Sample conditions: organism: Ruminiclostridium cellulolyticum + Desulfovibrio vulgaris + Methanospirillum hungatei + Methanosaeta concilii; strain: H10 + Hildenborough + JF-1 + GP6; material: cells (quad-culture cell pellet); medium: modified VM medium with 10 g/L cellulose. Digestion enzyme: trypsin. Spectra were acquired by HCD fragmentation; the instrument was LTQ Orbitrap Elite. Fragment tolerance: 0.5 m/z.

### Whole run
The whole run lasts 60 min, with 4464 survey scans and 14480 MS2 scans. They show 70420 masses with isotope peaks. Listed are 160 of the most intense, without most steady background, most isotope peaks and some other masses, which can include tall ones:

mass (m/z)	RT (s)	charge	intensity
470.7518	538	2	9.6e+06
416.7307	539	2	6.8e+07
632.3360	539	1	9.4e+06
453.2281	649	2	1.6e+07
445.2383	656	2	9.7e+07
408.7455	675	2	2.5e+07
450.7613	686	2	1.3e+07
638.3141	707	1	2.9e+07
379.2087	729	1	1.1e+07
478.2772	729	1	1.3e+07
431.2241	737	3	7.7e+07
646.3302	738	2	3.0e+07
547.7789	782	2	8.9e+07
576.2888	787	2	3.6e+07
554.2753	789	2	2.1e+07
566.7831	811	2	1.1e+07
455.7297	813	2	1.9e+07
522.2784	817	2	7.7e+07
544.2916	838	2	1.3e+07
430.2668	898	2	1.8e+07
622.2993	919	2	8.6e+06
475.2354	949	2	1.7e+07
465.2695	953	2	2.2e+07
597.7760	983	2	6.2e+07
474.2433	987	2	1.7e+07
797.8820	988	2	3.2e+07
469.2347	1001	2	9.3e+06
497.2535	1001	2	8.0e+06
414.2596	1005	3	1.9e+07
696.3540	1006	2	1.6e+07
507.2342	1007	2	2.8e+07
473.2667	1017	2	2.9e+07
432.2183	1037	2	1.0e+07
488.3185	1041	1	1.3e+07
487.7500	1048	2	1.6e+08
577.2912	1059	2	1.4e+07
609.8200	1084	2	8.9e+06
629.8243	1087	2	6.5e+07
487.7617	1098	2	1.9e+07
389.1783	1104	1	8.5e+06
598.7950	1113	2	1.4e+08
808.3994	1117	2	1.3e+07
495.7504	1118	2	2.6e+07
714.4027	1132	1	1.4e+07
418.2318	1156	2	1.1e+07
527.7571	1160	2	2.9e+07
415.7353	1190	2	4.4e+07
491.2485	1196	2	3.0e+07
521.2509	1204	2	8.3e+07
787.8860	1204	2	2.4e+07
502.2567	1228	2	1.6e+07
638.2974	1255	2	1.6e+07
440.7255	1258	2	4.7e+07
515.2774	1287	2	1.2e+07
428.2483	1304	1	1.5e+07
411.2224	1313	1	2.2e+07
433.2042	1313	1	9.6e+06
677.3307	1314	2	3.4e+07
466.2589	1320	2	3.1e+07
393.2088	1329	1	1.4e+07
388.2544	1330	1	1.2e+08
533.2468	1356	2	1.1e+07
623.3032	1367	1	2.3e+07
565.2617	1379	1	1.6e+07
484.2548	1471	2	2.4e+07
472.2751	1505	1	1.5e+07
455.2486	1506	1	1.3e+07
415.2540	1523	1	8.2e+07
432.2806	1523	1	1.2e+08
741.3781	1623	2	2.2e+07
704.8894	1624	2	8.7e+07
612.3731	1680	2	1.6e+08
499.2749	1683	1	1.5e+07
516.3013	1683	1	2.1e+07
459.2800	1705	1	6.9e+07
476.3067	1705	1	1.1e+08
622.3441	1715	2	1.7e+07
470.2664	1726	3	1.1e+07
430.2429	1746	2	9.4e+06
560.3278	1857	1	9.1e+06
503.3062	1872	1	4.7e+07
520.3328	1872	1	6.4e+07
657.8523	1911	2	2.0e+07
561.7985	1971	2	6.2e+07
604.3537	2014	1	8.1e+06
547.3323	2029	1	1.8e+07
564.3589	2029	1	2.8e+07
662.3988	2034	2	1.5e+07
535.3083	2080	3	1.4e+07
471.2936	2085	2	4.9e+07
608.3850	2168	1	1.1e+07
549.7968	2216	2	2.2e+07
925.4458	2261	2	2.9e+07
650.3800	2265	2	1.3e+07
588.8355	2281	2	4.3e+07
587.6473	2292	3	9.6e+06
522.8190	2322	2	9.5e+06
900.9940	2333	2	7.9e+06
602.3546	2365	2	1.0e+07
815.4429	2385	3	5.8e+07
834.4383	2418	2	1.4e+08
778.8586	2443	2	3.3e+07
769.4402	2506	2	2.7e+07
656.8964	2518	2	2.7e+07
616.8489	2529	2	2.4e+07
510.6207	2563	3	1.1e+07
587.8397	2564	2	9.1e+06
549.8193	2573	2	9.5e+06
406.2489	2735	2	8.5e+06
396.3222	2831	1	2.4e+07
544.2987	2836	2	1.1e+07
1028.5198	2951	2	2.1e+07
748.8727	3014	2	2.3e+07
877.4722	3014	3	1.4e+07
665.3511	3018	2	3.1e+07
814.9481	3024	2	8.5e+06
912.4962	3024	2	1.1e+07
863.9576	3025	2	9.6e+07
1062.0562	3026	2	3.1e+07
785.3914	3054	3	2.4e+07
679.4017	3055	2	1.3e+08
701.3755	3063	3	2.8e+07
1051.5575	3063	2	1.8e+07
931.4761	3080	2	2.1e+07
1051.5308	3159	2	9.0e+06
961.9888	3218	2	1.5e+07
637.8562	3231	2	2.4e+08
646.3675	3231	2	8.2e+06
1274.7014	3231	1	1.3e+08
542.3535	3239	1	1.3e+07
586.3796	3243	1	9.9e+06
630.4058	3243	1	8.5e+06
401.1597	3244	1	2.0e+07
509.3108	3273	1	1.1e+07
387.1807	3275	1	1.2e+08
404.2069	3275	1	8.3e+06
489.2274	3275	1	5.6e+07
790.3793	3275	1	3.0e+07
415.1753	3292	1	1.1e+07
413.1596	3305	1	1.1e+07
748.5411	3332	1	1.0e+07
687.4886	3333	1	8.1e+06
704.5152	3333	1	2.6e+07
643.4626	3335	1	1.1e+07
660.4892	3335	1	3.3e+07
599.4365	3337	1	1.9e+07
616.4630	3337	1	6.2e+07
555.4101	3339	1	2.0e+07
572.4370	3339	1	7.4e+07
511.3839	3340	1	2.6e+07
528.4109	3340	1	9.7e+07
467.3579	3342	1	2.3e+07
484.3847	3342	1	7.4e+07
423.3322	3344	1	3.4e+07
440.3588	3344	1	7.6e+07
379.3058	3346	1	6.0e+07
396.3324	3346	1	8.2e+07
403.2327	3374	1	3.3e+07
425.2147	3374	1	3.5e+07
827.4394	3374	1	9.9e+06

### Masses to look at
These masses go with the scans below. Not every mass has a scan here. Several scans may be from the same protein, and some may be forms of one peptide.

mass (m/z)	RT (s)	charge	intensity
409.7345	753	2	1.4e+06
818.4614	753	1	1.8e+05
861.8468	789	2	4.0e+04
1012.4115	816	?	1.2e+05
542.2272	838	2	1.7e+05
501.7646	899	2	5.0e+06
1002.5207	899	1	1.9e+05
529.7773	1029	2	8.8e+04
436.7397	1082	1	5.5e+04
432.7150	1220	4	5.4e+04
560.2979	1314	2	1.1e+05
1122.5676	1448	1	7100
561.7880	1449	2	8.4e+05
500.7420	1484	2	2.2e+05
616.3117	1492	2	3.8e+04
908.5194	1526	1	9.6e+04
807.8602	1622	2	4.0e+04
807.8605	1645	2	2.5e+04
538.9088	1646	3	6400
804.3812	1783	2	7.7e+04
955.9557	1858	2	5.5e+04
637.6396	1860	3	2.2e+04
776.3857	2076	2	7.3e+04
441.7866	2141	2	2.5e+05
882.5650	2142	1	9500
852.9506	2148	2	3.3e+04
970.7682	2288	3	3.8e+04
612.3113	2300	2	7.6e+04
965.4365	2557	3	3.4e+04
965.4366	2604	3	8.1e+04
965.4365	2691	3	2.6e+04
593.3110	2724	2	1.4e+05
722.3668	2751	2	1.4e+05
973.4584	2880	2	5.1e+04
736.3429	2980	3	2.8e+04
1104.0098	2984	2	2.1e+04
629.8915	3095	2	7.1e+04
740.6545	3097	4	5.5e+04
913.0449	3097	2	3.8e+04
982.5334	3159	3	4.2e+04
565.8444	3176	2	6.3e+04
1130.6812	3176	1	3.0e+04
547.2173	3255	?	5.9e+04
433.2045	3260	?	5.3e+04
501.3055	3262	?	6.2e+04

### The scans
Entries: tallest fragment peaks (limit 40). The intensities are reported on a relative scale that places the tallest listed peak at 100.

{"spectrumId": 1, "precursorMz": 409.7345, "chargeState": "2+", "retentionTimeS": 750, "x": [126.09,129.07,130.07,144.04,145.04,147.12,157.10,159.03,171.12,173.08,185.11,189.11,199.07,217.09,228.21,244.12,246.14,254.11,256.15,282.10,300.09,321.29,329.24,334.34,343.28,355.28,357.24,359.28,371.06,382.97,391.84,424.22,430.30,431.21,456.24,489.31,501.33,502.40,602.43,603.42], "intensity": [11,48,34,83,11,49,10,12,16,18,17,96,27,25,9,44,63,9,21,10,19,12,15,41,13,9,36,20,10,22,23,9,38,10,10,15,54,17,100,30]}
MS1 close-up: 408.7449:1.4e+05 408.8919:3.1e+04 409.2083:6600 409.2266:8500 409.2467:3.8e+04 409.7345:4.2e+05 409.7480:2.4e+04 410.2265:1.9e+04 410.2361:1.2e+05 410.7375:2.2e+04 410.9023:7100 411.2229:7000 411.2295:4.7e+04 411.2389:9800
Fragment annotation: 147.12 y(1) +K; 246.14 y(2) +V; 359.28 y(3) +I; 430.30 y(4) +A; 501.33 y(5) +A; 602.43 y(6) +T; 217.09 b(2) +DT; 129.07 y(1)-H2O; 228.21 y(2)-H2O; 199.07 b(2)-H2O; 300.09 b(3)-H2O; 189.11 a(2); 431.21 y(4) iso1; 502.40 y(5) iso1; 603.42 y(6) iso1
Best candidate: DTTAAIVK
Chance of being right: 0.99
Source protein: cellulase (Ccel_0286, B8I593)

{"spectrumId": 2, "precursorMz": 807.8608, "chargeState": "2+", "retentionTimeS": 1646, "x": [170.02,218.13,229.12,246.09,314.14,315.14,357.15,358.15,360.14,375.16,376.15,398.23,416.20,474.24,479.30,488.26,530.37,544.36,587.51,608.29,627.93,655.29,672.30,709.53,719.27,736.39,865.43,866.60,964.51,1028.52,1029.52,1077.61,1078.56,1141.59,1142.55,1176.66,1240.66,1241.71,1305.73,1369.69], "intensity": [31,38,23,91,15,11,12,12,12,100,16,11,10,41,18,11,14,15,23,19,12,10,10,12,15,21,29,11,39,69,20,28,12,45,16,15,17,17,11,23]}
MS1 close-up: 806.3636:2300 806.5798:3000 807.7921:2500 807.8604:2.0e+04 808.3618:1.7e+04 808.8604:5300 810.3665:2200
Fragment annotation: 479.30 y(4); 608.29 y(5) +E; 736.39 y(6) +Q; 865.43 y(7) +E; 1028.52 y(8) +Y; 1141.59 y(9) +L; 1240.66 y(10) +V; 1369.69 y(11) +E; 246.09 b(2) +NM; 375.16 b(3) +E; 474.24 b(4) +V; 587.51 b(5) +L; 719.27 y(6)-NH3; 229.12 b(2)-NH3; 357.15 b(3)-H2O; 358.15 b(3)-NH3; 218.13 a(2); 376.15 b(3) iso1; 866.60 y(7) iso1; 1029.52 y(8) iso1; 1142.55 y(9) iso1; 1241.71 y(10) iso1
Best candidate: NMEVLYEQEM[Oxidation]QGK
Chance of being right: 0.99
Source protein: Threonylcarbamoyladenosine tRNA methylthiotransferase MtaB (Ccel_2241, B8I4S9)

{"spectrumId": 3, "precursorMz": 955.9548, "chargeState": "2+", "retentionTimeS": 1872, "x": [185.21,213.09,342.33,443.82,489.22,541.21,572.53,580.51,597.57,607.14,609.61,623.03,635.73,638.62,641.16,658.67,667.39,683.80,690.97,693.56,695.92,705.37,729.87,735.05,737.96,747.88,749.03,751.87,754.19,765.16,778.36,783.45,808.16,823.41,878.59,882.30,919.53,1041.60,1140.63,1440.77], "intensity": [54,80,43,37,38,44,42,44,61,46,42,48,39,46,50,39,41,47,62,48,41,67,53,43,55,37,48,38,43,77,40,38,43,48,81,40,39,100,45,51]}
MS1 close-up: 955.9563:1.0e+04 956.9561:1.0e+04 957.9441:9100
Fragment annotation: 489.22 y(4); 878.59 y(7) +LEM[Oxidation]; 1041.60 y(8) +Y; 1140.63 y(9) +V; 1440.77 y(12) +GNE; 213.09 b(2) +IV; 342.33 b(3) +E; 185.21 a(2)
Best candidate: IVEEGNEVYLEM[Oxidation]NVEK
Chance of being right: 0.99
Source protein: Putative outer membrane protein (Ccel_1549, B8I275)

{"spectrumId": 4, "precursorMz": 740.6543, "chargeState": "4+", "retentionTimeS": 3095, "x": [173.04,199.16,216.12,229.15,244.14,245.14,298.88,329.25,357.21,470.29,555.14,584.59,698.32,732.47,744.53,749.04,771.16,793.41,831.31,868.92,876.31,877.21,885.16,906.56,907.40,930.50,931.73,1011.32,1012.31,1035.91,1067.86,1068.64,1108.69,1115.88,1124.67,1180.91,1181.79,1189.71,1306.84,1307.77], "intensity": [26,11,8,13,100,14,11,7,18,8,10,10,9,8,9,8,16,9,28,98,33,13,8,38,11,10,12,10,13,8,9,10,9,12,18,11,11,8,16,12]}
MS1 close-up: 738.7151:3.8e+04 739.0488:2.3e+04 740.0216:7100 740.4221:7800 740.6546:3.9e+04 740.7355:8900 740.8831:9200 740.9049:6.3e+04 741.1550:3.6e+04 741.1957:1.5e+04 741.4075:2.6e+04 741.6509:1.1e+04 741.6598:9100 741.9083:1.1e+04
Fragment annotation: 698.32 y(6); 1108.69 y(10); 555.14 y(10)^2; 1306.84 y(12) +PT; 771.16 y(14)^2 +PH; 1115.88 y(20)^2; 173.04 b(2) +DG; 216.12 a(3); 329.25 a(4); 244.14 y(2) or b(3); 357.21 y(3) or b(4); 584.59 y(16)^3 or b(16)^3; 868.92 y(23)^3 or b(24)^3; 876.31 y(16)^2 or b(16)^2; 906.56 y(24)^3 or b(25)^3; 1307.77 y(12) iso1
Best candidate: DGAILLM[Oxidation]HDVQPLPHPTPEALDIIIPK
Chance of being right: 0.98
Source protein: cellulase (Ccel_0286, B8I593)

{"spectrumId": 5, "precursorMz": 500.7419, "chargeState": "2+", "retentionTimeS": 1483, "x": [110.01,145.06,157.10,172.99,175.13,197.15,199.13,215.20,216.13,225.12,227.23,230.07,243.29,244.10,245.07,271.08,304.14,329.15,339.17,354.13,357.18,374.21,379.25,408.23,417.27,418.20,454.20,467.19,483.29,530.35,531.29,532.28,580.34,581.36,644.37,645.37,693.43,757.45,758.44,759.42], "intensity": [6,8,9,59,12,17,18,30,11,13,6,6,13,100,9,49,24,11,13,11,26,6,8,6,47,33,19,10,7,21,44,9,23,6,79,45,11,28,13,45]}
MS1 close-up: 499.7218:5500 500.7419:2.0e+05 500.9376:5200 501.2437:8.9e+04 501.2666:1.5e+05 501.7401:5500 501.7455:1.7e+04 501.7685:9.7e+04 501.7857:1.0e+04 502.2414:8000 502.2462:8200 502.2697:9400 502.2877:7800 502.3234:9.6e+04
Fragment annotation: 271.08 y(2) +HD; 418.20 y(3) +M[Oxidation]; 531.29 y(4) +L; 644.37 y(5) +L; 757.45 y(6) +I; 379.25 y(6)^2; 172.99 b(2) +DG; 244.10 b(3) +A; 357.18 b(4) +I; 339.17 b(4)-H2O; 145.06 a(2); 110.01 imm(H); 532.28 y(4) iso1; 758.44 y(6) iso1
Best candidate: DGAILLM[Oxidation]HD
Chance of being right: 0.99
Source protein: cellulase (Ccel_0286, B8I593)

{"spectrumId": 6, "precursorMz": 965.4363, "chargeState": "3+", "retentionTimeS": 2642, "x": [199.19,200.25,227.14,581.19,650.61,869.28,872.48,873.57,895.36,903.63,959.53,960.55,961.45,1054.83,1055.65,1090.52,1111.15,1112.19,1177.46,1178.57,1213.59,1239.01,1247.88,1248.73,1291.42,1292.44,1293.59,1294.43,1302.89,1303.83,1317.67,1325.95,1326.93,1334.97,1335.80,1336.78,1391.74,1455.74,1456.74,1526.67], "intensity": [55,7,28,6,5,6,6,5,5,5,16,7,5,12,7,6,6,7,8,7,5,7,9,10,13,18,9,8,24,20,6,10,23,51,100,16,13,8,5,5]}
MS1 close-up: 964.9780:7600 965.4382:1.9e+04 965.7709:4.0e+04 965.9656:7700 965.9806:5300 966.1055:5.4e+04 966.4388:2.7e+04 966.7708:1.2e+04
Fragment annotation: 581.19 y(5); 872.48 y(8) +GM[Oxidation]S; 1090.52 y(10) +MS; 1177.46 y(11) +S; 1292.44 y(12) +D; 1455.74 y(13) +Y; 1526.67 y(14) +A; 1054.83 y(19)^2; 1111.15 y(20)^2 +I; 1247.88 y(23)^2 +GSE; 1291.42 y(24)^2 +S; 1334.97 y(25)^2 +S; 227.14 b(2) +II; 199.19 a(2); 1325.95 y(25)-H2O^2 or y(25)-NH3^2; 1178.57 y(11) iso1; 1293.59 y(12) iso1; 1456.74 y(13) iso1
Best candidate: IISSGSEIGNHSWAYDSMSGM[Oxidation]SYSAIK
Chance of being right: 0.98
Source protein: cellulase (Ccel_0286, B8I593)

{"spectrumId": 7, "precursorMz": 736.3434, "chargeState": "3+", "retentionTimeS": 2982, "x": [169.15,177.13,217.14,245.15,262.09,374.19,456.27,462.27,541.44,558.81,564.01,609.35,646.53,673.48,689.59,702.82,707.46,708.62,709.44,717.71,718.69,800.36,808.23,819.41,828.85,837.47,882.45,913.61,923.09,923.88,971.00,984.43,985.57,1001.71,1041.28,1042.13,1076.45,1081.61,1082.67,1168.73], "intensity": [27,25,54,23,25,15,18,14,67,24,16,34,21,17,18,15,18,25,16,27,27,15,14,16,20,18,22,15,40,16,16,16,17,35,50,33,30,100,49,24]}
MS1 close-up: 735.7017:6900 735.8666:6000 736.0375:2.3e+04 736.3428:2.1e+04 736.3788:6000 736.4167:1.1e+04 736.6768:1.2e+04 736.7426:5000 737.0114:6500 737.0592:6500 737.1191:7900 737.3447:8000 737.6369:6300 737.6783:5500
Fragment annotation: 462.27 y(4); 609.35 y(5) +F; 837.47 y(7) +EV; 984.43 y(8) +F; 1081.61 y(9) +P; 541.44 y(9)^2; 1168.73 y(10) +S; 245.15 b(2) +IM; 456.27 b(7)^2; 564.01 b(9)^2 +QS; 923.09 b(15)^2; 819.41 y(7)-H2O; 217.14 a(2); 1082.67 y(9) iso1
Best candidate: IMYQNM[Oxidation]NQSPFEVFVESK
Chance of being right: 0.85
Source protein: Peptidase M23 (Ccel_2905, B8I899)

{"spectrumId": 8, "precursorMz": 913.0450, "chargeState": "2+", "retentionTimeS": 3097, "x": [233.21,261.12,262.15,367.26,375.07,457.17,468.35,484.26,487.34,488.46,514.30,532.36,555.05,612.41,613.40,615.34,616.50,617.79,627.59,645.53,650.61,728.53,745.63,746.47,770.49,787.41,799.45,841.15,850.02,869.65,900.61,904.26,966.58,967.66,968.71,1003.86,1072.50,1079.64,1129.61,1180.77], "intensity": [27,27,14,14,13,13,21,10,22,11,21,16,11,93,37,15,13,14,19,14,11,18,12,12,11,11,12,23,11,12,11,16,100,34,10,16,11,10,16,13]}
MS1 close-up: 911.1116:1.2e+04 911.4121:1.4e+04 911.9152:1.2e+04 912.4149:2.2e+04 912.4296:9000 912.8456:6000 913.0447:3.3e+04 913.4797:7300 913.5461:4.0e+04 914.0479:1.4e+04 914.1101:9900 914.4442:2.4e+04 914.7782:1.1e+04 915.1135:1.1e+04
Fragment annotation: 612.41 y(6); 770.49 y(8) +GT; 869.65 y(9) +V; 966.58 y(10) +P; 1079.64 y(11) +L; 1180.77 y(12) +T; 261.12 b(2) +FL; 532.36 b(5) +LGT; 645.53 b(6) +I; 746.47 b(7) +T; 514.30 b(5)-H2O; 728.53 b(7)-H2O; 233.21 a(2); 904.26 precursor-H2O^2; 613.40 y(6) iso1; 967.66 y(10) iso1
Best candidate: FLLGTITLPVGTPPITGK
Chance of being right: 0.90
Source protein: cellulase (Ccel_0286, B8I593)

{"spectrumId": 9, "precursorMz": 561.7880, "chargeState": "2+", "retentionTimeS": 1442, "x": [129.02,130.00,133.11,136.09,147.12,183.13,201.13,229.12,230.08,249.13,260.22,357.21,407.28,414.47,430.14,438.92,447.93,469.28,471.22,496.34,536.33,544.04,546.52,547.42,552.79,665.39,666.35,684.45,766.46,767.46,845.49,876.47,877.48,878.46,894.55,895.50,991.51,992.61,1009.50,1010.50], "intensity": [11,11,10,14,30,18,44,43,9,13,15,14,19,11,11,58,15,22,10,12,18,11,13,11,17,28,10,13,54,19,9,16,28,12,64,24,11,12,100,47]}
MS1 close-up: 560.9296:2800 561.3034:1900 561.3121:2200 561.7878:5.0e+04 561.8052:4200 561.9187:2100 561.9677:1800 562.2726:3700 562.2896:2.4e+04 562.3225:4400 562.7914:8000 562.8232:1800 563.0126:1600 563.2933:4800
Fragment annotation: 147.12 y(1) +K; 260.22 y(2) +I; 407.28 y(3) +F; 536.33 y(4) +E; 665.39 y(5) +E; 766.46 y(6) +T; 894.55 y(7) +Q; 447.93 y(7)^2; 1009.50 y(8) +D; 229.12 b(2) +ID; 357.21 b(3) +Q; 129.02 y(1)-H2O; 876.47 y(7)-H2O; 877.48 y(7)-NH3; 438.92 y(7)-H2O^2; 991.51 y(8)-H2O; 201.13 a(2); 552.79 precursor-H2O^2; 666.35 y(5) iso1; 767.46 y(6) iso1; 878.46 y(7)-NH3 iso1; 895.50 y(7) iso1; 1010.50 y(8) iso1
Best candidate: IDQTEEFIK
Chance of being right: 0.99
Source protein: GCN5-related N-acetyltransferase (Ccel_0659, B8I7B5)

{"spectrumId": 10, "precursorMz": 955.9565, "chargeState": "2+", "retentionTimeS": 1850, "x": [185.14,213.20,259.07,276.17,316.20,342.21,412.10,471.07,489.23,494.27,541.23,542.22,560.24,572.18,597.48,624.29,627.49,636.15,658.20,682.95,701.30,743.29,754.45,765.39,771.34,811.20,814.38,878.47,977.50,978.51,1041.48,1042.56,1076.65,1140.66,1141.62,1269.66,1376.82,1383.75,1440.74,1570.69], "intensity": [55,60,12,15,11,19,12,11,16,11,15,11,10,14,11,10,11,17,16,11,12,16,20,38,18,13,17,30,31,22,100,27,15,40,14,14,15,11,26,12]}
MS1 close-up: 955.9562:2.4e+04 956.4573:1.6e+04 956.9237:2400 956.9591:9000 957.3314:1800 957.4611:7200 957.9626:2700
The same precursor as scan 3 and at about the same time. Recurring here: scan 3's b(2), b(3), y(4), y(7), y(8), y(9) and y(12).
Fragment annotation: 276.17 y(2) +EK; 489.23 y(4) +NV; 765.39 y(6) +EM[Oxidation]; 878.47 y(7) +L; 1041.48 y(8) +Y; 1140.66 y(9) +V; 1269.66 y(10) +E; 1383.75 y(11) +N; 1440.74 y(12) +G; 213.20 b(2) +IV; 342.21 b(3) +E; 771.34 b(7); 259.07 y(2)-NH3; 624.29 b(6)-H2O; 754.45 b(7)-NH3; 185.14 a(2); 743.29 a(7); 1042.56 y(8) iso1; 1141.62 y(9) iso1
Best candidate: IVEEGNEVYLEM[Oxidation]NVEK
Chance of being right: 0.99
Source protein: Putative outer membrane protein (Ccel_1549, B8I275)

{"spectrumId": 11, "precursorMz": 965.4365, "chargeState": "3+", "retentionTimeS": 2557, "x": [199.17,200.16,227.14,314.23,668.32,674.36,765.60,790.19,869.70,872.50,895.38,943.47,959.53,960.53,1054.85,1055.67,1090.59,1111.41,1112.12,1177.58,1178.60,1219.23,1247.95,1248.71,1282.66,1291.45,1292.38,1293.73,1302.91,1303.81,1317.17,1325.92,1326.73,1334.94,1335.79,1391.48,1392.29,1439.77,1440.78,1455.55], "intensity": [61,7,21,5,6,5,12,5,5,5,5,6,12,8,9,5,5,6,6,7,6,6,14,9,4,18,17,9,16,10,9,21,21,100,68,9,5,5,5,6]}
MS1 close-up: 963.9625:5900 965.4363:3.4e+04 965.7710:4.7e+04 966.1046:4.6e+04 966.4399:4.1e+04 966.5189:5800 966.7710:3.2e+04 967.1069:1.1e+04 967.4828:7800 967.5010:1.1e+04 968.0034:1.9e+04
Same precursor as scan 6. The peaks in common include scan 6's y(10), y(11), y(13), y(19)^2, y(20)^2, y(23)^2, y(24)^2 and y(25)^2.
Fragment annotation: 668.32 y(6); 872.50 y(8) +GM[Oxidation]; 1090.59 y(10) +MS; 1177.58 y(11) +S; 1455.55 y(13) +YD; 1054.85 y(19)^2; 1111.41 y(20)^2 +I; 1219.23 y(22)^2 +SE; 1247.95 y(23)^2 +G; 1291.45 y(24)^2 +S; 1334.94 y(25)^2 +S; 1391.48 y(26)^2 +I; 227.14 b(2) +II; 674.36 b(7); 1439.77 b(14); 199.17 a(2); 1325.92 y(25)-H2O^2 or y(25)-NH3^2; 1178.60 y(11) iso1; 1440.78 b(14) iso1
Best candidate: IISSGSEIGNHSWAYDSMSGM[Oxidation]SYSAIK
Chance of being right: 0.95
Source protein: cellulase (Ccel_0286, B8I593)

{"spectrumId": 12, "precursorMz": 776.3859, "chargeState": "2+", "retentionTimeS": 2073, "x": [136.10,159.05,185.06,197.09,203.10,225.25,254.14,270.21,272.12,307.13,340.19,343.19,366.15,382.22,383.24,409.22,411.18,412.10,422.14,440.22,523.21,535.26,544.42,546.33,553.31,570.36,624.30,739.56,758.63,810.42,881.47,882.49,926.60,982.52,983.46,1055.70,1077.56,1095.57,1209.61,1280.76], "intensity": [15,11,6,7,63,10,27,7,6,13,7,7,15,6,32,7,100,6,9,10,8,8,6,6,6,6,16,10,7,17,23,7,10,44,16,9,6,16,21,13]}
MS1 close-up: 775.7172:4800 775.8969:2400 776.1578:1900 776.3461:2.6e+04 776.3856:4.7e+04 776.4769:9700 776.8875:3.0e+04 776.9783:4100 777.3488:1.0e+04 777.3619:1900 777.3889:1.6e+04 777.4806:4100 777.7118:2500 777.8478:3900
Fragment annotation: 409.22 y(3) +FDK; 523.21 y(4) +N; 624.30 y(5) +T; 810.42 y(7) +AD; 881.47 y(8) +A; 982.52 y(9) +T; 1095.57 y(10) +L; 1209.61 y(11) +N; 1280.76 y(12) +A; 159.05 b(2) +GT; 272.12 b(3) +I; 343.19 b(4) +A; 570.36 b(6) +NL; 1077.56 y(10)-H2O; 254.14 b(3)-H2O; 440.22 b(5)-NH3; 553.31 b(6)-NH3; 882.49 y(8) iso1; 983.46 y(9) iso1
Best candidate: GTIANLTAADTNFDK
Chance of being right: 0.99
Source protein: cellulase (Ccel_0286, B8I593)

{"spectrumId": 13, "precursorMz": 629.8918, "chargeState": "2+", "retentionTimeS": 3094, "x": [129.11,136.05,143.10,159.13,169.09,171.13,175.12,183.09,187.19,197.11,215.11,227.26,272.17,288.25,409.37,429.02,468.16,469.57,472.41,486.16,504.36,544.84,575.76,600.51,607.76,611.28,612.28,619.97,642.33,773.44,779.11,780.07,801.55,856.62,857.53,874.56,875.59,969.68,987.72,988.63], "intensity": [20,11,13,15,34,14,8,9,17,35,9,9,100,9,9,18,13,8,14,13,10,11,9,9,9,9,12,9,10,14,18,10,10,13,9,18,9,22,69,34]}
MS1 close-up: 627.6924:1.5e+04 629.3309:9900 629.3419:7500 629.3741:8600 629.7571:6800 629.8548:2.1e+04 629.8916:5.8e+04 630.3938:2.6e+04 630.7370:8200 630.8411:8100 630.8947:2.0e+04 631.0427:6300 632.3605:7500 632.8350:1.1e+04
Fragment annotation: 175.12 y(2) +VG; 272.17 y(3) +P; 486.16 y(5) +TL; 773.44 b(7); 874.56 b(8) +T; 987.72 b(9) +L; 642.33 b(6)-H2O; 856.62 b(8)-H2O; 969.68 b(9)-H2O; 875.59 b(8) iso1; 988.63 b(9) iso1
Best candidate: KFLLGTITLPVG
Chance of being right: 0.90
Source protein: cellulase (Ccel_0286, B8I593)

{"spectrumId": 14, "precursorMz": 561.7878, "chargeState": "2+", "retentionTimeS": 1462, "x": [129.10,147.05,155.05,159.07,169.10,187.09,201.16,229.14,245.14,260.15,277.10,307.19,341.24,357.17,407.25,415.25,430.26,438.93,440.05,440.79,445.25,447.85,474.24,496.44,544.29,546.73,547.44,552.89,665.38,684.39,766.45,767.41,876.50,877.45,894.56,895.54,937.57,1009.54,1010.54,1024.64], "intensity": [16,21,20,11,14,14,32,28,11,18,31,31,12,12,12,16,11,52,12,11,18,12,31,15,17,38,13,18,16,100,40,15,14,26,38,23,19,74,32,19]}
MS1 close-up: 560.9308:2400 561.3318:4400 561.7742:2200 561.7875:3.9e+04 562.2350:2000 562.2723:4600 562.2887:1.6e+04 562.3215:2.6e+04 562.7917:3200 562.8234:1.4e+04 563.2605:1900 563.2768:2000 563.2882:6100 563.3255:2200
Same precursor as scan 9 and at about the same time. Recurring here: scan 9's y(1), y(2), y(3), y(5), y(6), y(7), y(7)^2 and y(8).
Fragment annotation: 147.05 y(1) +K; 260.15 y(2) +I; 407.25 y(3) +F; 665.38 y(5) +EE; 766.45 y(6) +T; 894.56 y(7) +Q; 447.85 y(7)^2; 1009.54 y(8) +D; 229.14 b(2) +ID; 357.17 b(3) +Q; 129.10 y(1)-H2O; 876.50 y(7)-H2O; 877.45 y(7)-NH3; 438.93 y(7)-H2O^2; 496.44 y(8)-H2O^2; 201.16 a(2); 430.26 a(4); 552.89 precursor-H2O^2; 767.41 y(6) iso1; 895.54 y(7) iso1; 1010.54 y(8) iso1
Best candidate: IDQTEEFIK
Chance of being right: 0.99
Source protein: GCN5-related N-acetyltransferase (Ccel_0659, B8I7B5)

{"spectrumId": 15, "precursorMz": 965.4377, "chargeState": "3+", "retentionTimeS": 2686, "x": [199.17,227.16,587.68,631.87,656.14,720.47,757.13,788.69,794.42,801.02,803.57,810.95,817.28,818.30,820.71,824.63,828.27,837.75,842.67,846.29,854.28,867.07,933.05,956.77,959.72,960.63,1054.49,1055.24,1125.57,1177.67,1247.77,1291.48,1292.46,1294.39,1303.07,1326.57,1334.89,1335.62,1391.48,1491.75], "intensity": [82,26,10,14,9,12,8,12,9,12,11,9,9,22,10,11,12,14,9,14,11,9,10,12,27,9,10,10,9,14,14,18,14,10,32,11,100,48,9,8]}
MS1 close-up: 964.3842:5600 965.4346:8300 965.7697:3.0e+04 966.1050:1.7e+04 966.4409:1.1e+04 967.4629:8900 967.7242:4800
The same precursor as scan 11, but 2 min later. Shared peaks include scan 11's b(2), y(11), y(19)^2, y(23)^2, y(24)^2, y(25)^2 and y(26)^2.
Fragment annotation: 1177.67 y(11); 1054.49 y(19)^2; 1247.77 y(23)^2; 1291.48 y(24)^2 +S; 1334.89 y(25)^2 +S; 1391.48 y(26)^2 +I; 227.16 b(2) +II; 720.47 b(14)^2; 199.17 a(2)
Best candidate: IISSGSEIGNHSWAYDSMSGM[Oxidation]SYSAIK
Chance of being right: 0.85
Alternatives: IISSGSEIGNHSWAYDSM[Oxidation]SGMSYSAIK (0.05)
Source protein: cellulase (Ccel_0286, B8I593)

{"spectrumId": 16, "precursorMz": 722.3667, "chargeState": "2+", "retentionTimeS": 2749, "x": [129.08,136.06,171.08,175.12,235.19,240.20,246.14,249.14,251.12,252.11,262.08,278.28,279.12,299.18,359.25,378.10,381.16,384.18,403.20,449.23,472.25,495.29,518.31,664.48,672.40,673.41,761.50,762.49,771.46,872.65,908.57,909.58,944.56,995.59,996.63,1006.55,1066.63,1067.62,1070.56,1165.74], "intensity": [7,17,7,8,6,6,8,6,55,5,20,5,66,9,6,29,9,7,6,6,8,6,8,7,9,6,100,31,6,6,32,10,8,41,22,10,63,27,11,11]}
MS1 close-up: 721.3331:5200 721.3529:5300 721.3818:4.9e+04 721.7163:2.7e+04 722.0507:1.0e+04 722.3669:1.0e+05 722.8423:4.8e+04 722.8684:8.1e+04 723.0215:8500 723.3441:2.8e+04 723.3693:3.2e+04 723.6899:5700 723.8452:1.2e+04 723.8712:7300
Fragment annotation: 175.12 y(1) +R; 246.14 y(2) +A; 359.25 y(3) +I; 664.48 y(6) +YAA; 761.50 y(7) +P; 381.16 y(7)^2; 908.57 y(8) +F; 995.59 y(9) +S; 1066.63 y(10) +A; 1165.74 y(11) +V; 279.12 b(2) +DY; 378.10 b(3) +V; 449.23 b(4) +A; 262.08 b(2)-NH3; 518.31 b(5)-H2O; 251.12 a(2); 136.06 imm(Y); 762.49 y(7) iso1; 909.58 y(8) iso1; 996.63 y(9) iso1; 1067.62 y(10) iso1
Best candidate: DYVASFPYAAIAR
Chance of being right: 0.99
Source protein: ABC transporter, periplasmic substrate-binding protein (DVU_3162, Q725I7, Nitratidesulfovibrio vulgaris)

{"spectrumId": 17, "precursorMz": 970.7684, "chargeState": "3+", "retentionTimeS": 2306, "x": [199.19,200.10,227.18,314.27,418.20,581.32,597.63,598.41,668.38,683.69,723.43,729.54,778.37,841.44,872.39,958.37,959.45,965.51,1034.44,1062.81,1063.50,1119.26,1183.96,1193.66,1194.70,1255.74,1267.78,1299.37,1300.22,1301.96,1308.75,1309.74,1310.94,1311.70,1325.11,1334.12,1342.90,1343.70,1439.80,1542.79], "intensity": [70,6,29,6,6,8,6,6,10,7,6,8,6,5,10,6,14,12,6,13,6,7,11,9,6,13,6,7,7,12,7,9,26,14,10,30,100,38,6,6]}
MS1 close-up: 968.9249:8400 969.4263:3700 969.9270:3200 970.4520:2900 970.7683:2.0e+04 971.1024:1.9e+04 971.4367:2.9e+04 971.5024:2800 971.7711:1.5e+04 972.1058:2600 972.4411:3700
Relative to scan 15, the neutral mass is about 15.99 Da heavier. The peaks in common include that scan's b(2). Shifted by that mass, divided by the ion's charge: that scan's y(11) to 1193.66, y(19)^2 to 1062.81, y(23)^2 to 1255.74, y(24)^2 to 1299.37, y(25)^2 to 1342.90.
Fragment annotation: 418.20 y(4); 581.32 y(5) +Y; 668.38 y(6) +S; 872.39 y(8) +GM[Oxidation]; 959.45 y(9) +S; 1193.66 y(11) +SM[Oxidation]; 1542.79 y(14) +AYD; 1062.81 y(19)^2; 1119.26 y(20)^2 +I; 1183.96 y(21)^2 +E; 1255.74 y(23)^2 +GS; 1299.37 y(24)^2 +S; 1342.90 y(25)^2 +S; 227.18 b(2) +II; 958.37 b(10); 1439.80 b(14); 199.19 a(2); 1194.70 y(11) iso1
Best candidate: IISSGSEIGNHSWAYDSM[Oxidation]SGM[Oxidation]SYSAIK
Chance of being right: 0.99
Source protein: cellulase (Ccel_0286, B8I593)

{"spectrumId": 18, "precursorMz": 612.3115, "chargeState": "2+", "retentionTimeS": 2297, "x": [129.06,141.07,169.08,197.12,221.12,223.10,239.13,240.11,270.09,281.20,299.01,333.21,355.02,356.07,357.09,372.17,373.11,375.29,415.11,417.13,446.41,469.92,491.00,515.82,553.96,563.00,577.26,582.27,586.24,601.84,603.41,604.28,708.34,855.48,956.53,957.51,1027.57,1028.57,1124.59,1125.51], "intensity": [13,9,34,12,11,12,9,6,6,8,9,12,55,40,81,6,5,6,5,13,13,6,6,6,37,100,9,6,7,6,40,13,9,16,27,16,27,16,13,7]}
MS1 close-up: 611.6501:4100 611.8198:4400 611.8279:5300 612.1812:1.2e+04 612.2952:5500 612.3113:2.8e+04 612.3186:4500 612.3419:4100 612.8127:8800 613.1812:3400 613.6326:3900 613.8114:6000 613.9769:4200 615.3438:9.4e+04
Fragment annotation: 333.21 y(3) +GQ[Deamidated]K; 446.41 y(4) +I; 577.26 y(5) +M; 708.34 y(6) +M; 355.02 y(6)^2; 855.48 y(7) +F; 956.53 y(8) +T; 1027.57 y(9) +A; 1124.59 y(10) +P; 563.00 y(10)^2; 197.12 b(2) +VP; 129.06 y(1)-H2O; 469.92 y(8)-H2O^2; 553.96 y(10)-H2O^2; 169.08 a(2); 603.41 precursor-H2O^2; 957.51 y(8) iso1; 1028.57 y(9) iso1; 1125.51 y(10) iso1
Best candidate: VPATFMMIGQ[Deamidated]K
Chance of being right: 0.98
Source protein: cellulase (Ccel_0286, B8I593)

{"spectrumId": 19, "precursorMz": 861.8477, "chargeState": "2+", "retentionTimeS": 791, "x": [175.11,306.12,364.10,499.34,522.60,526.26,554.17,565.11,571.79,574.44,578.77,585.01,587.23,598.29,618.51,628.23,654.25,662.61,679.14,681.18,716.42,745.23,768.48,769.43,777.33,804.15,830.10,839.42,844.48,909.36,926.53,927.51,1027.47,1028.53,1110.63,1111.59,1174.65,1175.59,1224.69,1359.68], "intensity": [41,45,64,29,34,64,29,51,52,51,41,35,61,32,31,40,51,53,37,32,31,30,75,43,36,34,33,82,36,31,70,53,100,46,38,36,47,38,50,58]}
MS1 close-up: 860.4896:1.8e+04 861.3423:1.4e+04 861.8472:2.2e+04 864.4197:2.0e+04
Fragment annotation: 175.11 y(1) +R; 306.12 y(2) +M; 526.26 y(4) +GY; 654.25 y(5) +Q; 768.48 y(6) +N; 839.42 y(7) +A; 926.53 y(8) +S; 1027.47 y(9) +T; 1174.65 y(10) +M[Oxidation]; 1359.68 y(12) +AN; 364.10 b(3) +SEM[Oxidation]; 679.14 b(6)-NH3; 769.43 y(6) iso1; 927.51 y(8) iso1; 1028.53 y(9) iso1; 1175.59 y(10) iso1
Best candidate: SEM[Oxidation]ANM[Oxidation]TSANQGYMR
Chance of being right: 0.99
Source protein: Large ribosomal subunit assembly factor BipA (bipA, B8I1Z9)

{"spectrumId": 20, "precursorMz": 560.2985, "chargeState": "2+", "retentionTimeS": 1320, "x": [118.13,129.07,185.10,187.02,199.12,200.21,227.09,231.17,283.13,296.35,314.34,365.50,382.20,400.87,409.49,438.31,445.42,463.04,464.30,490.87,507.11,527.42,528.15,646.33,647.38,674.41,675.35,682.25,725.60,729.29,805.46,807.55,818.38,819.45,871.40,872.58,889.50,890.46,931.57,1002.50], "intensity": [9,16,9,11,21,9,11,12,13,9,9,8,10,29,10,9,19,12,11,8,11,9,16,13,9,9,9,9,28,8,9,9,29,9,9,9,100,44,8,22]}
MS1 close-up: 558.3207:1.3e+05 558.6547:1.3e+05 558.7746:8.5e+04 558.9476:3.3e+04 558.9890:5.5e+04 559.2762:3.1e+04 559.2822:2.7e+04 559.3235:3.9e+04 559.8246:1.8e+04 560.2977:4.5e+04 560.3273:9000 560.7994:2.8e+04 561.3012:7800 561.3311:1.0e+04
Fragment annotation: 118.13 y(1) +V; 231.17 y(2) +I; 805.46 y(8); 646.33 b(6); 818.38 b(8) +TA; 889.50 b(9) +A; 445.42 b(9)^2; 1002.50 b(10) +I; 199.12 b(2)-NH3; 528.15 b(5)-NH3; 729.29 b(7)-H2O; 871.40 b(9)-H2O; 819.45 b(8) iso1; 890.46 b(9) iso1
Best candidate: KSVDDTTAAIV
Chance of being right: 0.99
Source protein: cellulase (Ccel_0286, B8I593)

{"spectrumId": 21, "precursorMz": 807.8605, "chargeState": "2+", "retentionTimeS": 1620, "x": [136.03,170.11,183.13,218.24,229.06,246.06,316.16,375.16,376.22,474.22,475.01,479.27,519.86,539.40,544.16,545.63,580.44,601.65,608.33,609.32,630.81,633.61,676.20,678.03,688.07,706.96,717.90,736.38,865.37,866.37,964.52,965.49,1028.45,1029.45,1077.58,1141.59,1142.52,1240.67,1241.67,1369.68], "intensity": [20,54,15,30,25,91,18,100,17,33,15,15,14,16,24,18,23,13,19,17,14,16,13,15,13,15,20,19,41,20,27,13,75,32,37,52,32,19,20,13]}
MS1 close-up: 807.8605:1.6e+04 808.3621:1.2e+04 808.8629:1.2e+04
The same precursor as scan 2 and at about the same time. Recurring here: that scan's y(4), y(5), y(6), y(7), y(8), y(9), y(10) and y(11).
Fragment annotation: 479.27 y(4); 608.33 y(5) +E; 736.38 y(6) +Q; 865.37 y(7) +E; 1028.45 y(8) +Y; 1141.59 y(9) +L; 1240.67 y(10) +V; 1369.68 y(11) +E; 246.06 b(2) +NM; 375.16 b(3) +E; 474.22 b(4) +V; 229.06 b(2)-NH3; 218.24 a(2); 136.03 imm(Y); 376.22 b(3) iso1; 866.37 y(7) iso1; 1029.45 y(8) iso1; 1142.52 y(9) iso1
Best candidate: NMEVLYEQEM[Oxidation]QGK
Chance of being right: 0.99
Source protein: Threonylcarbamoyladenosine tRNA methylthiotransferase MtaB (Ccel_2241, B8I4S9)

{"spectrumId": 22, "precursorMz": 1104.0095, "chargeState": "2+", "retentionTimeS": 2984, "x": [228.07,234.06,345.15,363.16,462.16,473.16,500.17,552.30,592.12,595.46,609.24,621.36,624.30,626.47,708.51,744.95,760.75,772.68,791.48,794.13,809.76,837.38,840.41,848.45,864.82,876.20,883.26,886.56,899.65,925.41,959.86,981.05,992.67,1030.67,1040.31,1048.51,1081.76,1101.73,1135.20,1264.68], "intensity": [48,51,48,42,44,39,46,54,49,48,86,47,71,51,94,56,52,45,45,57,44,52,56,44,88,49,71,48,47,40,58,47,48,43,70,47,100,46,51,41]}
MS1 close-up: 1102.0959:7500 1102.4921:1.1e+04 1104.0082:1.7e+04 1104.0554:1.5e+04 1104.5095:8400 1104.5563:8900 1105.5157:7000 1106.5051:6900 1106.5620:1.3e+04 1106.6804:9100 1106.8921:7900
The same neutral mass as scan 7, at another charge and at about the same time. Recurring here: that scan's y(4), y(5) and y(7).
Fragment annotation: 234.06 y(2) +SK; 363.16 y(3) +E; 462.16 y(4) +V; 609.24 y(5) +F; 837.38 y(7) +EV
Best candidate: IMYQNM[Oxidation]NQSPFEVFVESK
Chance of being right: 0.65
Alternatives: IM[Oxidation]YQNMNQSPFEVFVESK (0.25)
Source protein: Peptidase M23 (Ccel_2905, B8I899)

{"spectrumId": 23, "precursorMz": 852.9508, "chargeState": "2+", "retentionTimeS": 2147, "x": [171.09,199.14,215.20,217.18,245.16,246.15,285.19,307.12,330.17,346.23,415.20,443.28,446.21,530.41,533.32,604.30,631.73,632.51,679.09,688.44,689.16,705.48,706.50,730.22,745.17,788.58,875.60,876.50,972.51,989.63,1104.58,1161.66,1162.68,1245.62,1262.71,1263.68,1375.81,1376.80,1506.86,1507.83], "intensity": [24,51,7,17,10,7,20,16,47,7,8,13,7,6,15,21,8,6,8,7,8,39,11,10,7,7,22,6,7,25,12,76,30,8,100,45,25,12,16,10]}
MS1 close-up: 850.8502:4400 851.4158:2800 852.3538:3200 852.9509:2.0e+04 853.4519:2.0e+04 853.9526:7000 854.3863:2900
Fragment annotation: 446.21 y(4); 533.32 y(5) +S; 604.30 y(6) +A; 705.48 y(7) +T; 875.60 y(9) +GI; 989.63 y(10) +N; 1104.58 y(11) +D; 1161.66 y(12) +G; 1262.71 y(13) +T; 631.73 y(13)^2; 1375.81 y(14) +I; 1506.86 y(15) +M; 199.14 b(2) +VV; 330.17 b(3) +M; 443.28 b(4) +I; 1245.62 y(13)-NH3; 745.17 y(15)-H2O^2; 171.09 a(2); 415.20 a(4); 706.50 y(7) iso1; 876.50 y(9) iso1; 1162.68 y(12) iso1; 1263.68 y(13) iso1; 1376.80 y(14) iso1; 1507.83 y(15) iso1
Best candidate: VVMITGDNGITASSIAR
Chance of being right: 0.99
Source protein: ATPase, P-type (Transporting), HAD superfamily, subfamily IC (Ccel_1038, B8I9E0)

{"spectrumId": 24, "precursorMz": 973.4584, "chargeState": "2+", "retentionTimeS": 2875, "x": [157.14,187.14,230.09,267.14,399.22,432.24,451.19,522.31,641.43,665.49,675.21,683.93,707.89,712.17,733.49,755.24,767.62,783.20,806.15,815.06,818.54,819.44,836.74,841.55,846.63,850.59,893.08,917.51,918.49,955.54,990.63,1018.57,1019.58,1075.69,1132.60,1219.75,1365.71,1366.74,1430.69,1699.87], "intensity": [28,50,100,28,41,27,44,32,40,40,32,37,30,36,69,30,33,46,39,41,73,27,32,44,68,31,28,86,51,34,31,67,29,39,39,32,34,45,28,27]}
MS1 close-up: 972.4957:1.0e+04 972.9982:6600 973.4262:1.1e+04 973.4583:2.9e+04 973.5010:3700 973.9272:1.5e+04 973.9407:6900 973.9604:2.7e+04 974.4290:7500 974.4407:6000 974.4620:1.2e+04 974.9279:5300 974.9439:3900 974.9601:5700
Fragment annotation: 451.19 b(3) +FFR; 522.31 b(4) +A; 733.49 b(6) +PN; 846.63 b(7) +L; 917.51 b(8) +A; 1018.57 b(9) +T; 1075.69 b(10) +G; 1132.60 b(11) +G; 1219.75 b(12) +S; 1366.74 b(13) +M[Oxidation]; 683.93 b(13)^2; 815.06 b(15)^2 +FD; 1699.87 b(16) +A; 850.59 b(16)^2; 267.14 a(2); 818.54 a(7); 918.49 b(8) iso1; 1019.58 b(9) iso1
Best candidate: FFRAPNLATGGSM[Oxidation]FDAID
Chance of being right: 0.99
Source protein: cellulase (Ccel_0286, B8I593)

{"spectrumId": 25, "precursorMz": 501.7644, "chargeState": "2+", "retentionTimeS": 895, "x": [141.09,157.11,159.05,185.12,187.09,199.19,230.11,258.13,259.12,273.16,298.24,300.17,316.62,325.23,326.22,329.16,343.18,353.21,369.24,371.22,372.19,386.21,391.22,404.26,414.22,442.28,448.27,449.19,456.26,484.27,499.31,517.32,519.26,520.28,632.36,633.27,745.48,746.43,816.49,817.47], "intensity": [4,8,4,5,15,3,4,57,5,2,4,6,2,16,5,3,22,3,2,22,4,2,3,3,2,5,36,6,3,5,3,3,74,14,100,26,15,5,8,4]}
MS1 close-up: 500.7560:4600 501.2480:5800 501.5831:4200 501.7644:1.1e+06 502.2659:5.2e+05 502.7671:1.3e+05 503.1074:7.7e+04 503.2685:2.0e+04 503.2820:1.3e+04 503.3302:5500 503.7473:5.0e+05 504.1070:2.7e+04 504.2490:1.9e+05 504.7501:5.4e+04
Fragment annotation: 391.22 y(3) +TRD; 448.27 y(4) +G; 519.26 y(5) +A; 632.36 y(6) +I; 745.48 y(7) +I; 816.49 y(8) +A; 187.09 b(2) +AD; 258.13 b(3) +A; 371.22 b(4) +I; 484.27 b(5) +I; 273.16 y(2)-NH3; 353.21 b(4)-H2O; 159.05 a(2); 230.11 a(3); 343.18 a(4); 456.26 a(5); 372.19 b(4) iso1; 449.19 y(4) iso1; 520.28 y(5) iso1; 633.27 y(6) iso1; 746.43 y(7) iso1; 817.47 y(8) iso1
Best candidate: ADAIIAGTRD
Chance of being right: 0.99
Source protein: cellulase (Ccel_0286, B8I593)

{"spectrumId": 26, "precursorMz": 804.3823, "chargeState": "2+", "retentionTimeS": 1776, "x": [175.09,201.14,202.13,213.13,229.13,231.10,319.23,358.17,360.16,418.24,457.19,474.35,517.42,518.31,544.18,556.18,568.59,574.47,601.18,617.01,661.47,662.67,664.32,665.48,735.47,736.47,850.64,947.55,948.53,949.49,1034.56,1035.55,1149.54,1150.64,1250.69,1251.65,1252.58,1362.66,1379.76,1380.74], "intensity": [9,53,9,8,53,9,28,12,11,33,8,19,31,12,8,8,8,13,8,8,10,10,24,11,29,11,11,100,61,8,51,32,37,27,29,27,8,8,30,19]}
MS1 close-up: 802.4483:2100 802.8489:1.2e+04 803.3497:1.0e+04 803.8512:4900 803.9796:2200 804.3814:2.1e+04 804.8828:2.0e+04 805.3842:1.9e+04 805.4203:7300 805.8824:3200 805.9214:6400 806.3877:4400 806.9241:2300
Fragment annotation: 175.09 y(1) +R; 319.23 y(3) +SG; 418.24 y(4) +V; 517.42 y(5) +V; 664.32 y(6) +F; 735.47 y(7) +A; 850.64 y(8) +D; 947.55 y(9) +P; 474.35 y(9)^2; 1034.56 y(10) +S; 1149.54 y(11) +D; 1250.69 y(12) +T; 1379.76 y(13) +E; 229.13 b(2) +VE; 358.17 b(3) +E; 574.47 b(5) +TD; 661.47 b(6) +S; 617.01 y(12)-H2O^2; 1362.66 y(13)-NH3; 556.18 b(5)-H2O; 201.14 a(2); 518.31 y(5) iso1; 665.48 y(6) iso1; 736.47 y(7) iso1; 948.53 y(9) iso1; 1035.55 y(10) iso1; 1150.64 y(11) iso1; 1251.65 y(12) iso1; 1380.74 y(13) iso1
Best candidate: VEETDSPDAFVVSGR
Chance of being right: 0.99
Source protein: Large ribosomal subunit assembly factor BipA (bipA, B8I1Z9)

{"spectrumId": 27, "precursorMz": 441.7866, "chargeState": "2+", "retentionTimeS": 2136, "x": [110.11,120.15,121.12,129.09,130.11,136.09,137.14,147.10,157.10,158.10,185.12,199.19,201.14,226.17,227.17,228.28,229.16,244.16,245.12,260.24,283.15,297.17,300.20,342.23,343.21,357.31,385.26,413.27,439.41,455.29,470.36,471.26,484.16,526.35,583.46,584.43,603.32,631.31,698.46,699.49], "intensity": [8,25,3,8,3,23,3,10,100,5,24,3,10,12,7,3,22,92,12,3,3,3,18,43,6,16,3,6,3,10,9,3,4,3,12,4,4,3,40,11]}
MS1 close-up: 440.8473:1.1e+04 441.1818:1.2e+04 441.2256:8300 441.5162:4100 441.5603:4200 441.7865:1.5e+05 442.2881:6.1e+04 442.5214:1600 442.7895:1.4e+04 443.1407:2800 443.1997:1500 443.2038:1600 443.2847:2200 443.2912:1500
Fragment annotation: 147.10 y(1) +K; 244.16 y(2) +P; 357.31 y(3) +I; 470.36 y(4) +I; 583.46 y(5) +I; 698.46 y(6) +D; 185.12 b(2) +AL; 300.20 b(3) +D; 413.27 b(4) +I; 526.35 b(5) +I; 129.09 y(1)-H2O; 226.17 y(2)-H2O; 157.10 a(2); 385.26 a(4); 471.26 y(4) iso1; 584.43 y(5) iso1; 699.49 y(6) iso1
Best candidate: ALDIIIPK
Chance of being right: 0.99
Source protein: cellulase (Ccel_0286, B8I593)

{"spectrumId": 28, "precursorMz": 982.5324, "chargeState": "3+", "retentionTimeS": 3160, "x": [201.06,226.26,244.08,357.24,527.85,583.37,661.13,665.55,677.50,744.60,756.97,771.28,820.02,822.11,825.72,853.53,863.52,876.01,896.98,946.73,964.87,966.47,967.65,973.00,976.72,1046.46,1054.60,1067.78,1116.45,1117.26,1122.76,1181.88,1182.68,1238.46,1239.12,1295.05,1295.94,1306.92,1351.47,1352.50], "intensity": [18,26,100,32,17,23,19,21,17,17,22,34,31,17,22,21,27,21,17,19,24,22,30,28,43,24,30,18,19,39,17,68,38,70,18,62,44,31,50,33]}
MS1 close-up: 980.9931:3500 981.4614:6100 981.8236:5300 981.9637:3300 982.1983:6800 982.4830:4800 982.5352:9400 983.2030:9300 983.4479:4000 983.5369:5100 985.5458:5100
Fragment annotation: none made
Best candidate: no peptide assigned

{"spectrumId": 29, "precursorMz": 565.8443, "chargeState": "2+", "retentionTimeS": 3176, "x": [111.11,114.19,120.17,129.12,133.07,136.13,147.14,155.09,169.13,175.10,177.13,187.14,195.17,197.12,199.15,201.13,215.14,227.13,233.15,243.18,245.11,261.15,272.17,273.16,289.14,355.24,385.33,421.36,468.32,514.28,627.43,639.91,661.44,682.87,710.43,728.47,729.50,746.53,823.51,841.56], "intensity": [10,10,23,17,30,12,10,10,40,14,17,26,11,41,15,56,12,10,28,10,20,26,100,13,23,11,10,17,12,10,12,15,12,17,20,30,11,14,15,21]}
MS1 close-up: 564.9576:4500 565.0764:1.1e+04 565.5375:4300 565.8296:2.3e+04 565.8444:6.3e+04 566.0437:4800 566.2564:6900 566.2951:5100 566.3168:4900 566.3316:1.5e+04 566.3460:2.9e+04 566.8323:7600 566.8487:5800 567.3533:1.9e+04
Compared with scan 13, the neutral mass is about 128.10 Da lighter. The peaks in common include scan 13's y(2) and y(3). Moved by the same mass: that scan's b(8) to 746.53 (b(7) here).
Fragment annotation: 175.10 y(2) +VG; 272.17 y(3) +P; 385.33 y(4) +L; 261.15 b(2) +FL; 746.53 b(7); 468.32 y(5)-H2O; 243.18 b(2)-H2O; 514.28 b(5)-H2O; 627.43 b(6)-H2O; 728.47 b(7)-H2O; 841.56 b(8)-H2O; 233.15 a(2); 729.50 b(7)-H2O iso1
Best candidate: FLLGTITLPVG
Chance of being right: 0.90
Source protein: cellulase (Ccel_0286, B8I593)

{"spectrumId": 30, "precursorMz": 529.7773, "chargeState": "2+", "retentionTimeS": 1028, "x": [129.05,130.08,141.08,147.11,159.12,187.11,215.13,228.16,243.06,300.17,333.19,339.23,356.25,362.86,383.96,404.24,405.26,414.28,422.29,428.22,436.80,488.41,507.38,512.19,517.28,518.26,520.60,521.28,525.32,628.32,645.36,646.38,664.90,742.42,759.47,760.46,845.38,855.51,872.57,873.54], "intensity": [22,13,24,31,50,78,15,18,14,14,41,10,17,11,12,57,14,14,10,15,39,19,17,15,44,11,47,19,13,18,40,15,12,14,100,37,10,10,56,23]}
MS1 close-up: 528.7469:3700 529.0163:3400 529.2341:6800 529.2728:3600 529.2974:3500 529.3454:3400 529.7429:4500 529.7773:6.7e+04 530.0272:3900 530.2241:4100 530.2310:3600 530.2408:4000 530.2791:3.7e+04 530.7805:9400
Fragment annotation: 147.11 y(1) +K; 333.19 y(3) +GE; 404.24 y(4) +A; 517.28 y(5) +I; 645.36 y(6) +Q; 759.47 y(7) +N; 872.57 y(8) +L; 436.80 y(8)^2; 187.11 b(2) +GE; 300.17 b(3) +L; 414.28 b(4) +N; 129.05 y(1)-H2O; 628.32 y(6)-NH3; 742.42 y(7)-NH3; 855.51 y(8)-NH3; 525.32 b(5)-NH3; 159.12 a(2); 520.60 precursor-H2O^2; 405.26 y(4) iso1; 518.26 y(5) iso1; 646.38 y(6) iso1; 760.46 y(7) iso1; 873.54 y(8) iso1
Best candidate: GELNQIAGEK
Chance of being right: 0.99
Source protein: Peptidase M23 (Ccel_2905, B8I899)

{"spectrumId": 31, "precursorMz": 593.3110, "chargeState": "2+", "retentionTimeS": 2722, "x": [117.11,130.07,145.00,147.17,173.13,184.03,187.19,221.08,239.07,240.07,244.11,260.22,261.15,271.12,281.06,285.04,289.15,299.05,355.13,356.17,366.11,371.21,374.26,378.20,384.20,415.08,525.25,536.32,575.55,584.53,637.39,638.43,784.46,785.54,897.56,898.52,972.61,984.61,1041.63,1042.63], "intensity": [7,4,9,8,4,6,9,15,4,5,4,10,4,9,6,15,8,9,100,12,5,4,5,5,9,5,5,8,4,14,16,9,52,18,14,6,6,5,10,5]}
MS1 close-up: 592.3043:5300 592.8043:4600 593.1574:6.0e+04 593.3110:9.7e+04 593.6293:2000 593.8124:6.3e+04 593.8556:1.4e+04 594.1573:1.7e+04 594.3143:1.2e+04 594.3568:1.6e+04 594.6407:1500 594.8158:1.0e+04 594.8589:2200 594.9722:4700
Fragment annotation: 147.17 y(1) +K; 260.22 y(2) +I; 536.32 y(4) +FE; 637.39 y(5) +T; 784.46 y(6) +F; 897.56 y(7) +I; 984.61 y(8) +S; 1041.63 y(9) +G; 145.00 b(2) +GS; 289.15 b(4) +GS; 130.07 y(1)-NH3; 371.21 y(3)-H2O; 184.03 b(3)-H2O; 271.12 b(4)-H2O; 384.20 b(5)-H2O; 117.11 a(2); 374.26 a(5); 584.53 precursor-H2O^2; 785.54 y(6) iso1; 1042.63 y(9) iso1
Best candidate: GSGSIFTFEIK
Chance of being right: 0.99
Source protein: O-acetylhomoserine/O-acetylserine sulfhydrylase (Ccel_3332, B8I165)

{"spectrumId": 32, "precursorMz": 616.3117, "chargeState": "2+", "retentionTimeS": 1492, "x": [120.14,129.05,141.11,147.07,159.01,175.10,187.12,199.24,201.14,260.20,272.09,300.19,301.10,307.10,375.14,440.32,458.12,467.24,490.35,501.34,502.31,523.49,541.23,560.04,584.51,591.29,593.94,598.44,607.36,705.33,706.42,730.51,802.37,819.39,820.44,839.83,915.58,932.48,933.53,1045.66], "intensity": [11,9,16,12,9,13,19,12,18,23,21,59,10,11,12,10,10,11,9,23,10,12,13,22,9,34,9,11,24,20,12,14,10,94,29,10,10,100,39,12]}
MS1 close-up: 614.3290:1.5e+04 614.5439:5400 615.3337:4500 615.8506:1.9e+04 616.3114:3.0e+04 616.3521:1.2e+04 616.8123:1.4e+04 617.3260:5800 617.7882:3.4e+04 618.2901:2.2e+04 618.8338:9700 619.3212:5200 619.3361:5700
Fragment annotation: 147.07 y(1) +K; 260.20 y(2) +I; 375.14 y(3) +D; 490.35 y(4) +D; 591.29 y(5) +T; 705.33 y(6) +N; 819.39 y(7) +N; 932.48 y(8) +L; 1045.66 y(9) +I; 523.49 y(9)^2; 187.12 b(2) +AD; 300.19 b(3) +I; 129.05 y(1)-H2O; 802.37 y(7)-NH3; 159.01 a(2); 272.09 a(3); 607.36 precursor-H2O^2; 706.42 y(6) iso1; 820.44 y(7) iso1; 933.53 y(8) iso1
Best candidate: ADILNNTDDIK
Chance of being right: 0.99
Source protein: Small GTP-binding protein (Ccel_3103, B8I069)

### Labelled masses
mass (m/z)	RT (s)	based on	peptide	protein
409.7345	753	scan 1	DTTAAIVK	cellulase (B8I593)
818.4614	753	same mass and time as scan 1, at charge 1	DTTAAIVK	cellulase (B8I593)
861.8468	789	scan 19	SEM[Oxidation]ANM[Oxidation]TSANQGYMR	bipA
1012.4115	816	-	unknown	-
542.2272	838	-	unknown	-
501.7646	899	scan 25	ADAIIAGTRD	cellulase (B8I593)
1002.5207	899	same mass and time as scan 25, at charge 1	ADAIIAGTRD	cellulase (B8I593)
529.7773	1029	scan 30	GELNQIAGEK	Peptidase M23 (B8I899)
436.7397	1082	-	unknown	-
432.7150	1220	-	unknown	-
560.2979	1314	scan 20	KSVDDTTAAIV	cellulase (B8I593)
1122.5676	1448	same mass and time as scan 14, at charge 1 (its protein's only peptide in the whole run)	IDQTEEFIK	GCN5-related N-acetyltransferase (B8I7B5) (rests on one peptide)
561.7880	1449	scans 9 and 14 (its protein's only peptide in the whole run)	IDQTEEFIK	GCN5-related N-acetyltransferase (B8I7B5) (rests on one peptide)
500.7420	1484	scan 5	DGAILLM[Oxidation]HD	cellulase (B8I593)
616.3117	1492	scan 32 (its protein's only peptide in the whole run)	ADILNNTDDIK	Small GTP-binding protein (B8I069) (rests on one peptide)
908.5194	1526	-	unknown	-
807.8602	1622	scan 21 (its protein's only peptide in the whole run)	NMEVLYEQEM[Oxidation]QGK	Threonylcarbamoyladenosine tRNA methylthiotransferase MtaB (B8I4S9) (rests on one peptide)
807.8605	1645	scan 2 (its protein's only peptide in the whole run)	NMEVLYEQEM[Oxidation]QGK	Threonylcarbamoyladenosine tRNA methylthiotransferase MtaB (B8I4S9) (rests on one peptide)
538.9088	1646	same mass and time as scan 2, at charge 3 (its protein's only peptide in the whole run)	NMEVLYEQEM[Oxidation]QGK	Threonylcarbamoyladenosine tRNA methylthiotransferase MtaB (B8I4S9) (rests on one peptide)
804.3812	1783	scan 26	VEETDSPDAFVVSGR	bipA
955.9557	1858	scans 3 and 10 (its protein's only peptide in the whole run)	IVEEGNEVYLEM[Oxidation]NVEK	Putative outer membrane protein (B8I275) (rests on one peptide)
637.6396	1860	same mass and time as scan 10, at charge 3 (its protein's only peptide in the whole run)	IVEEGNEVYLEM[Oxidation]NVEK	Putative outer membrane protein (B8I275) (rests on one peptide)
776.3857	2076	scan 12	GTIANLTAADTNFDK	cellulase (B8I593)
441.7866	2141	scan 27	ALDIIIPK	cellulase (B8I593)
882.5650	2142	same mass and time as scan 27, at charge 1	ALDIIIPK	cellulase (B8I593)
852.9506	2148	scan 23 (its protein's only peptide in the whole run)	VVMITGDNGITASSIAR	ATPase, P-type (Transporting), HAD superfamily, subfamily IC (B8I9E0) (rests on one peptide)
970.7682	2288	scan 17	IISSGSEIGNHSWAYDSM[Oxidation]SGM[Oxidation]SYSAIK	cellulase (B8I593)
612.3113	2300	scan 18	VPATFMMIGQ[Deamidated]K	cellulase (B8I593)
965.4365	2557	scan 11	IISSGSEIGNHSWAYDSMSGM[Oxidation]SYSAIK	cellulase (B8I593)
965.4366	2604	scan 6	IISSGSEIGNHSWAYDSMSGM[Oxidation]SYSAIK	cellulase (B8I593)
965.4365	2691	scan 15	IISSGSEIGNHSWAYDSMSGM[Oxidation]SYSAIK (site uncertain)	cellulase (B8I593)
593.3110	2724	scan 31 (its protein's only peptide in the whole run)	GSGSIFTFEIK	O-acetylhomoserine/O-acetylserine sulfhydrylase (B8I165) (rests on one peptide)
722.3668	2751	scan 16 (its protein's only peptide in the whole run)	DYVASFPYAAIAR	ABC transporter, periplasmic substrate-binding protein (Q725I7) (rests on one peptide)
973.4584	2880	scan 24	FFRAPNLATGGSM[Oxidation]FDAID	cellulase (B8I593)
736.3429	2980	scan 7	IMYQNM[Oxidation]NQSPFEVFVESK	Peptidase M23 (B8I899)
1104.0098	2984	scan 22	IMYQNM[Oxidation]NQSPFEVFVESK (site uncertain)	Peptidase M23 (B8I899)
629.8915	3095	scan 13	KFLLGTITLPVG	cellulase (B8I593)
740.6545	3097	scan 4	DGAILLM[Oxidation]HDVQPLPHPTPEALDIIIPK	cellulase (B8I593)
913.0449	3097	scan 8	FLLGTITLPVGTPPITGK	cellulase (B8I593)
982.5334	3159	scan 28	unknown	-
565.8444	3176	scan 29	FLLGTITLPVG	cellulase (B8I593)
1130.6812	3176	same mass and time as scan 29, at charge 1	FLLGTITLPVG	cellulase (B8I593)
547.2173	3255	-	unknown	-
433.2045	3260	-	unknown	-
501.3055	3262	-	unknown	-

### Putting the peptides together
- Scans 1, 4, 5, 6, 8, 11, 12, 13, 15, 17, 18, 20, 24, 25, 27 and 29: 13 peptides of cellulase (Ccel_0286, B8I593). These scans cover residues 61-75, 87-105, 132-142, 154-192, 200-217 and 239-274 of its 308 residues.
- Scans 7, 22 and 30: 2 peptides of Peptidase M23 (Ccel_2905, B8I899). These scans cover residues 39-48 and 117-134 of its 375 residues.
- Scans 19 and 26: 2 peptides of Large ribosomal subunit assembly factor BipA (bipA, B8I1Z9). These scans cover residues 349-363 and 426-440 of its 605 residues.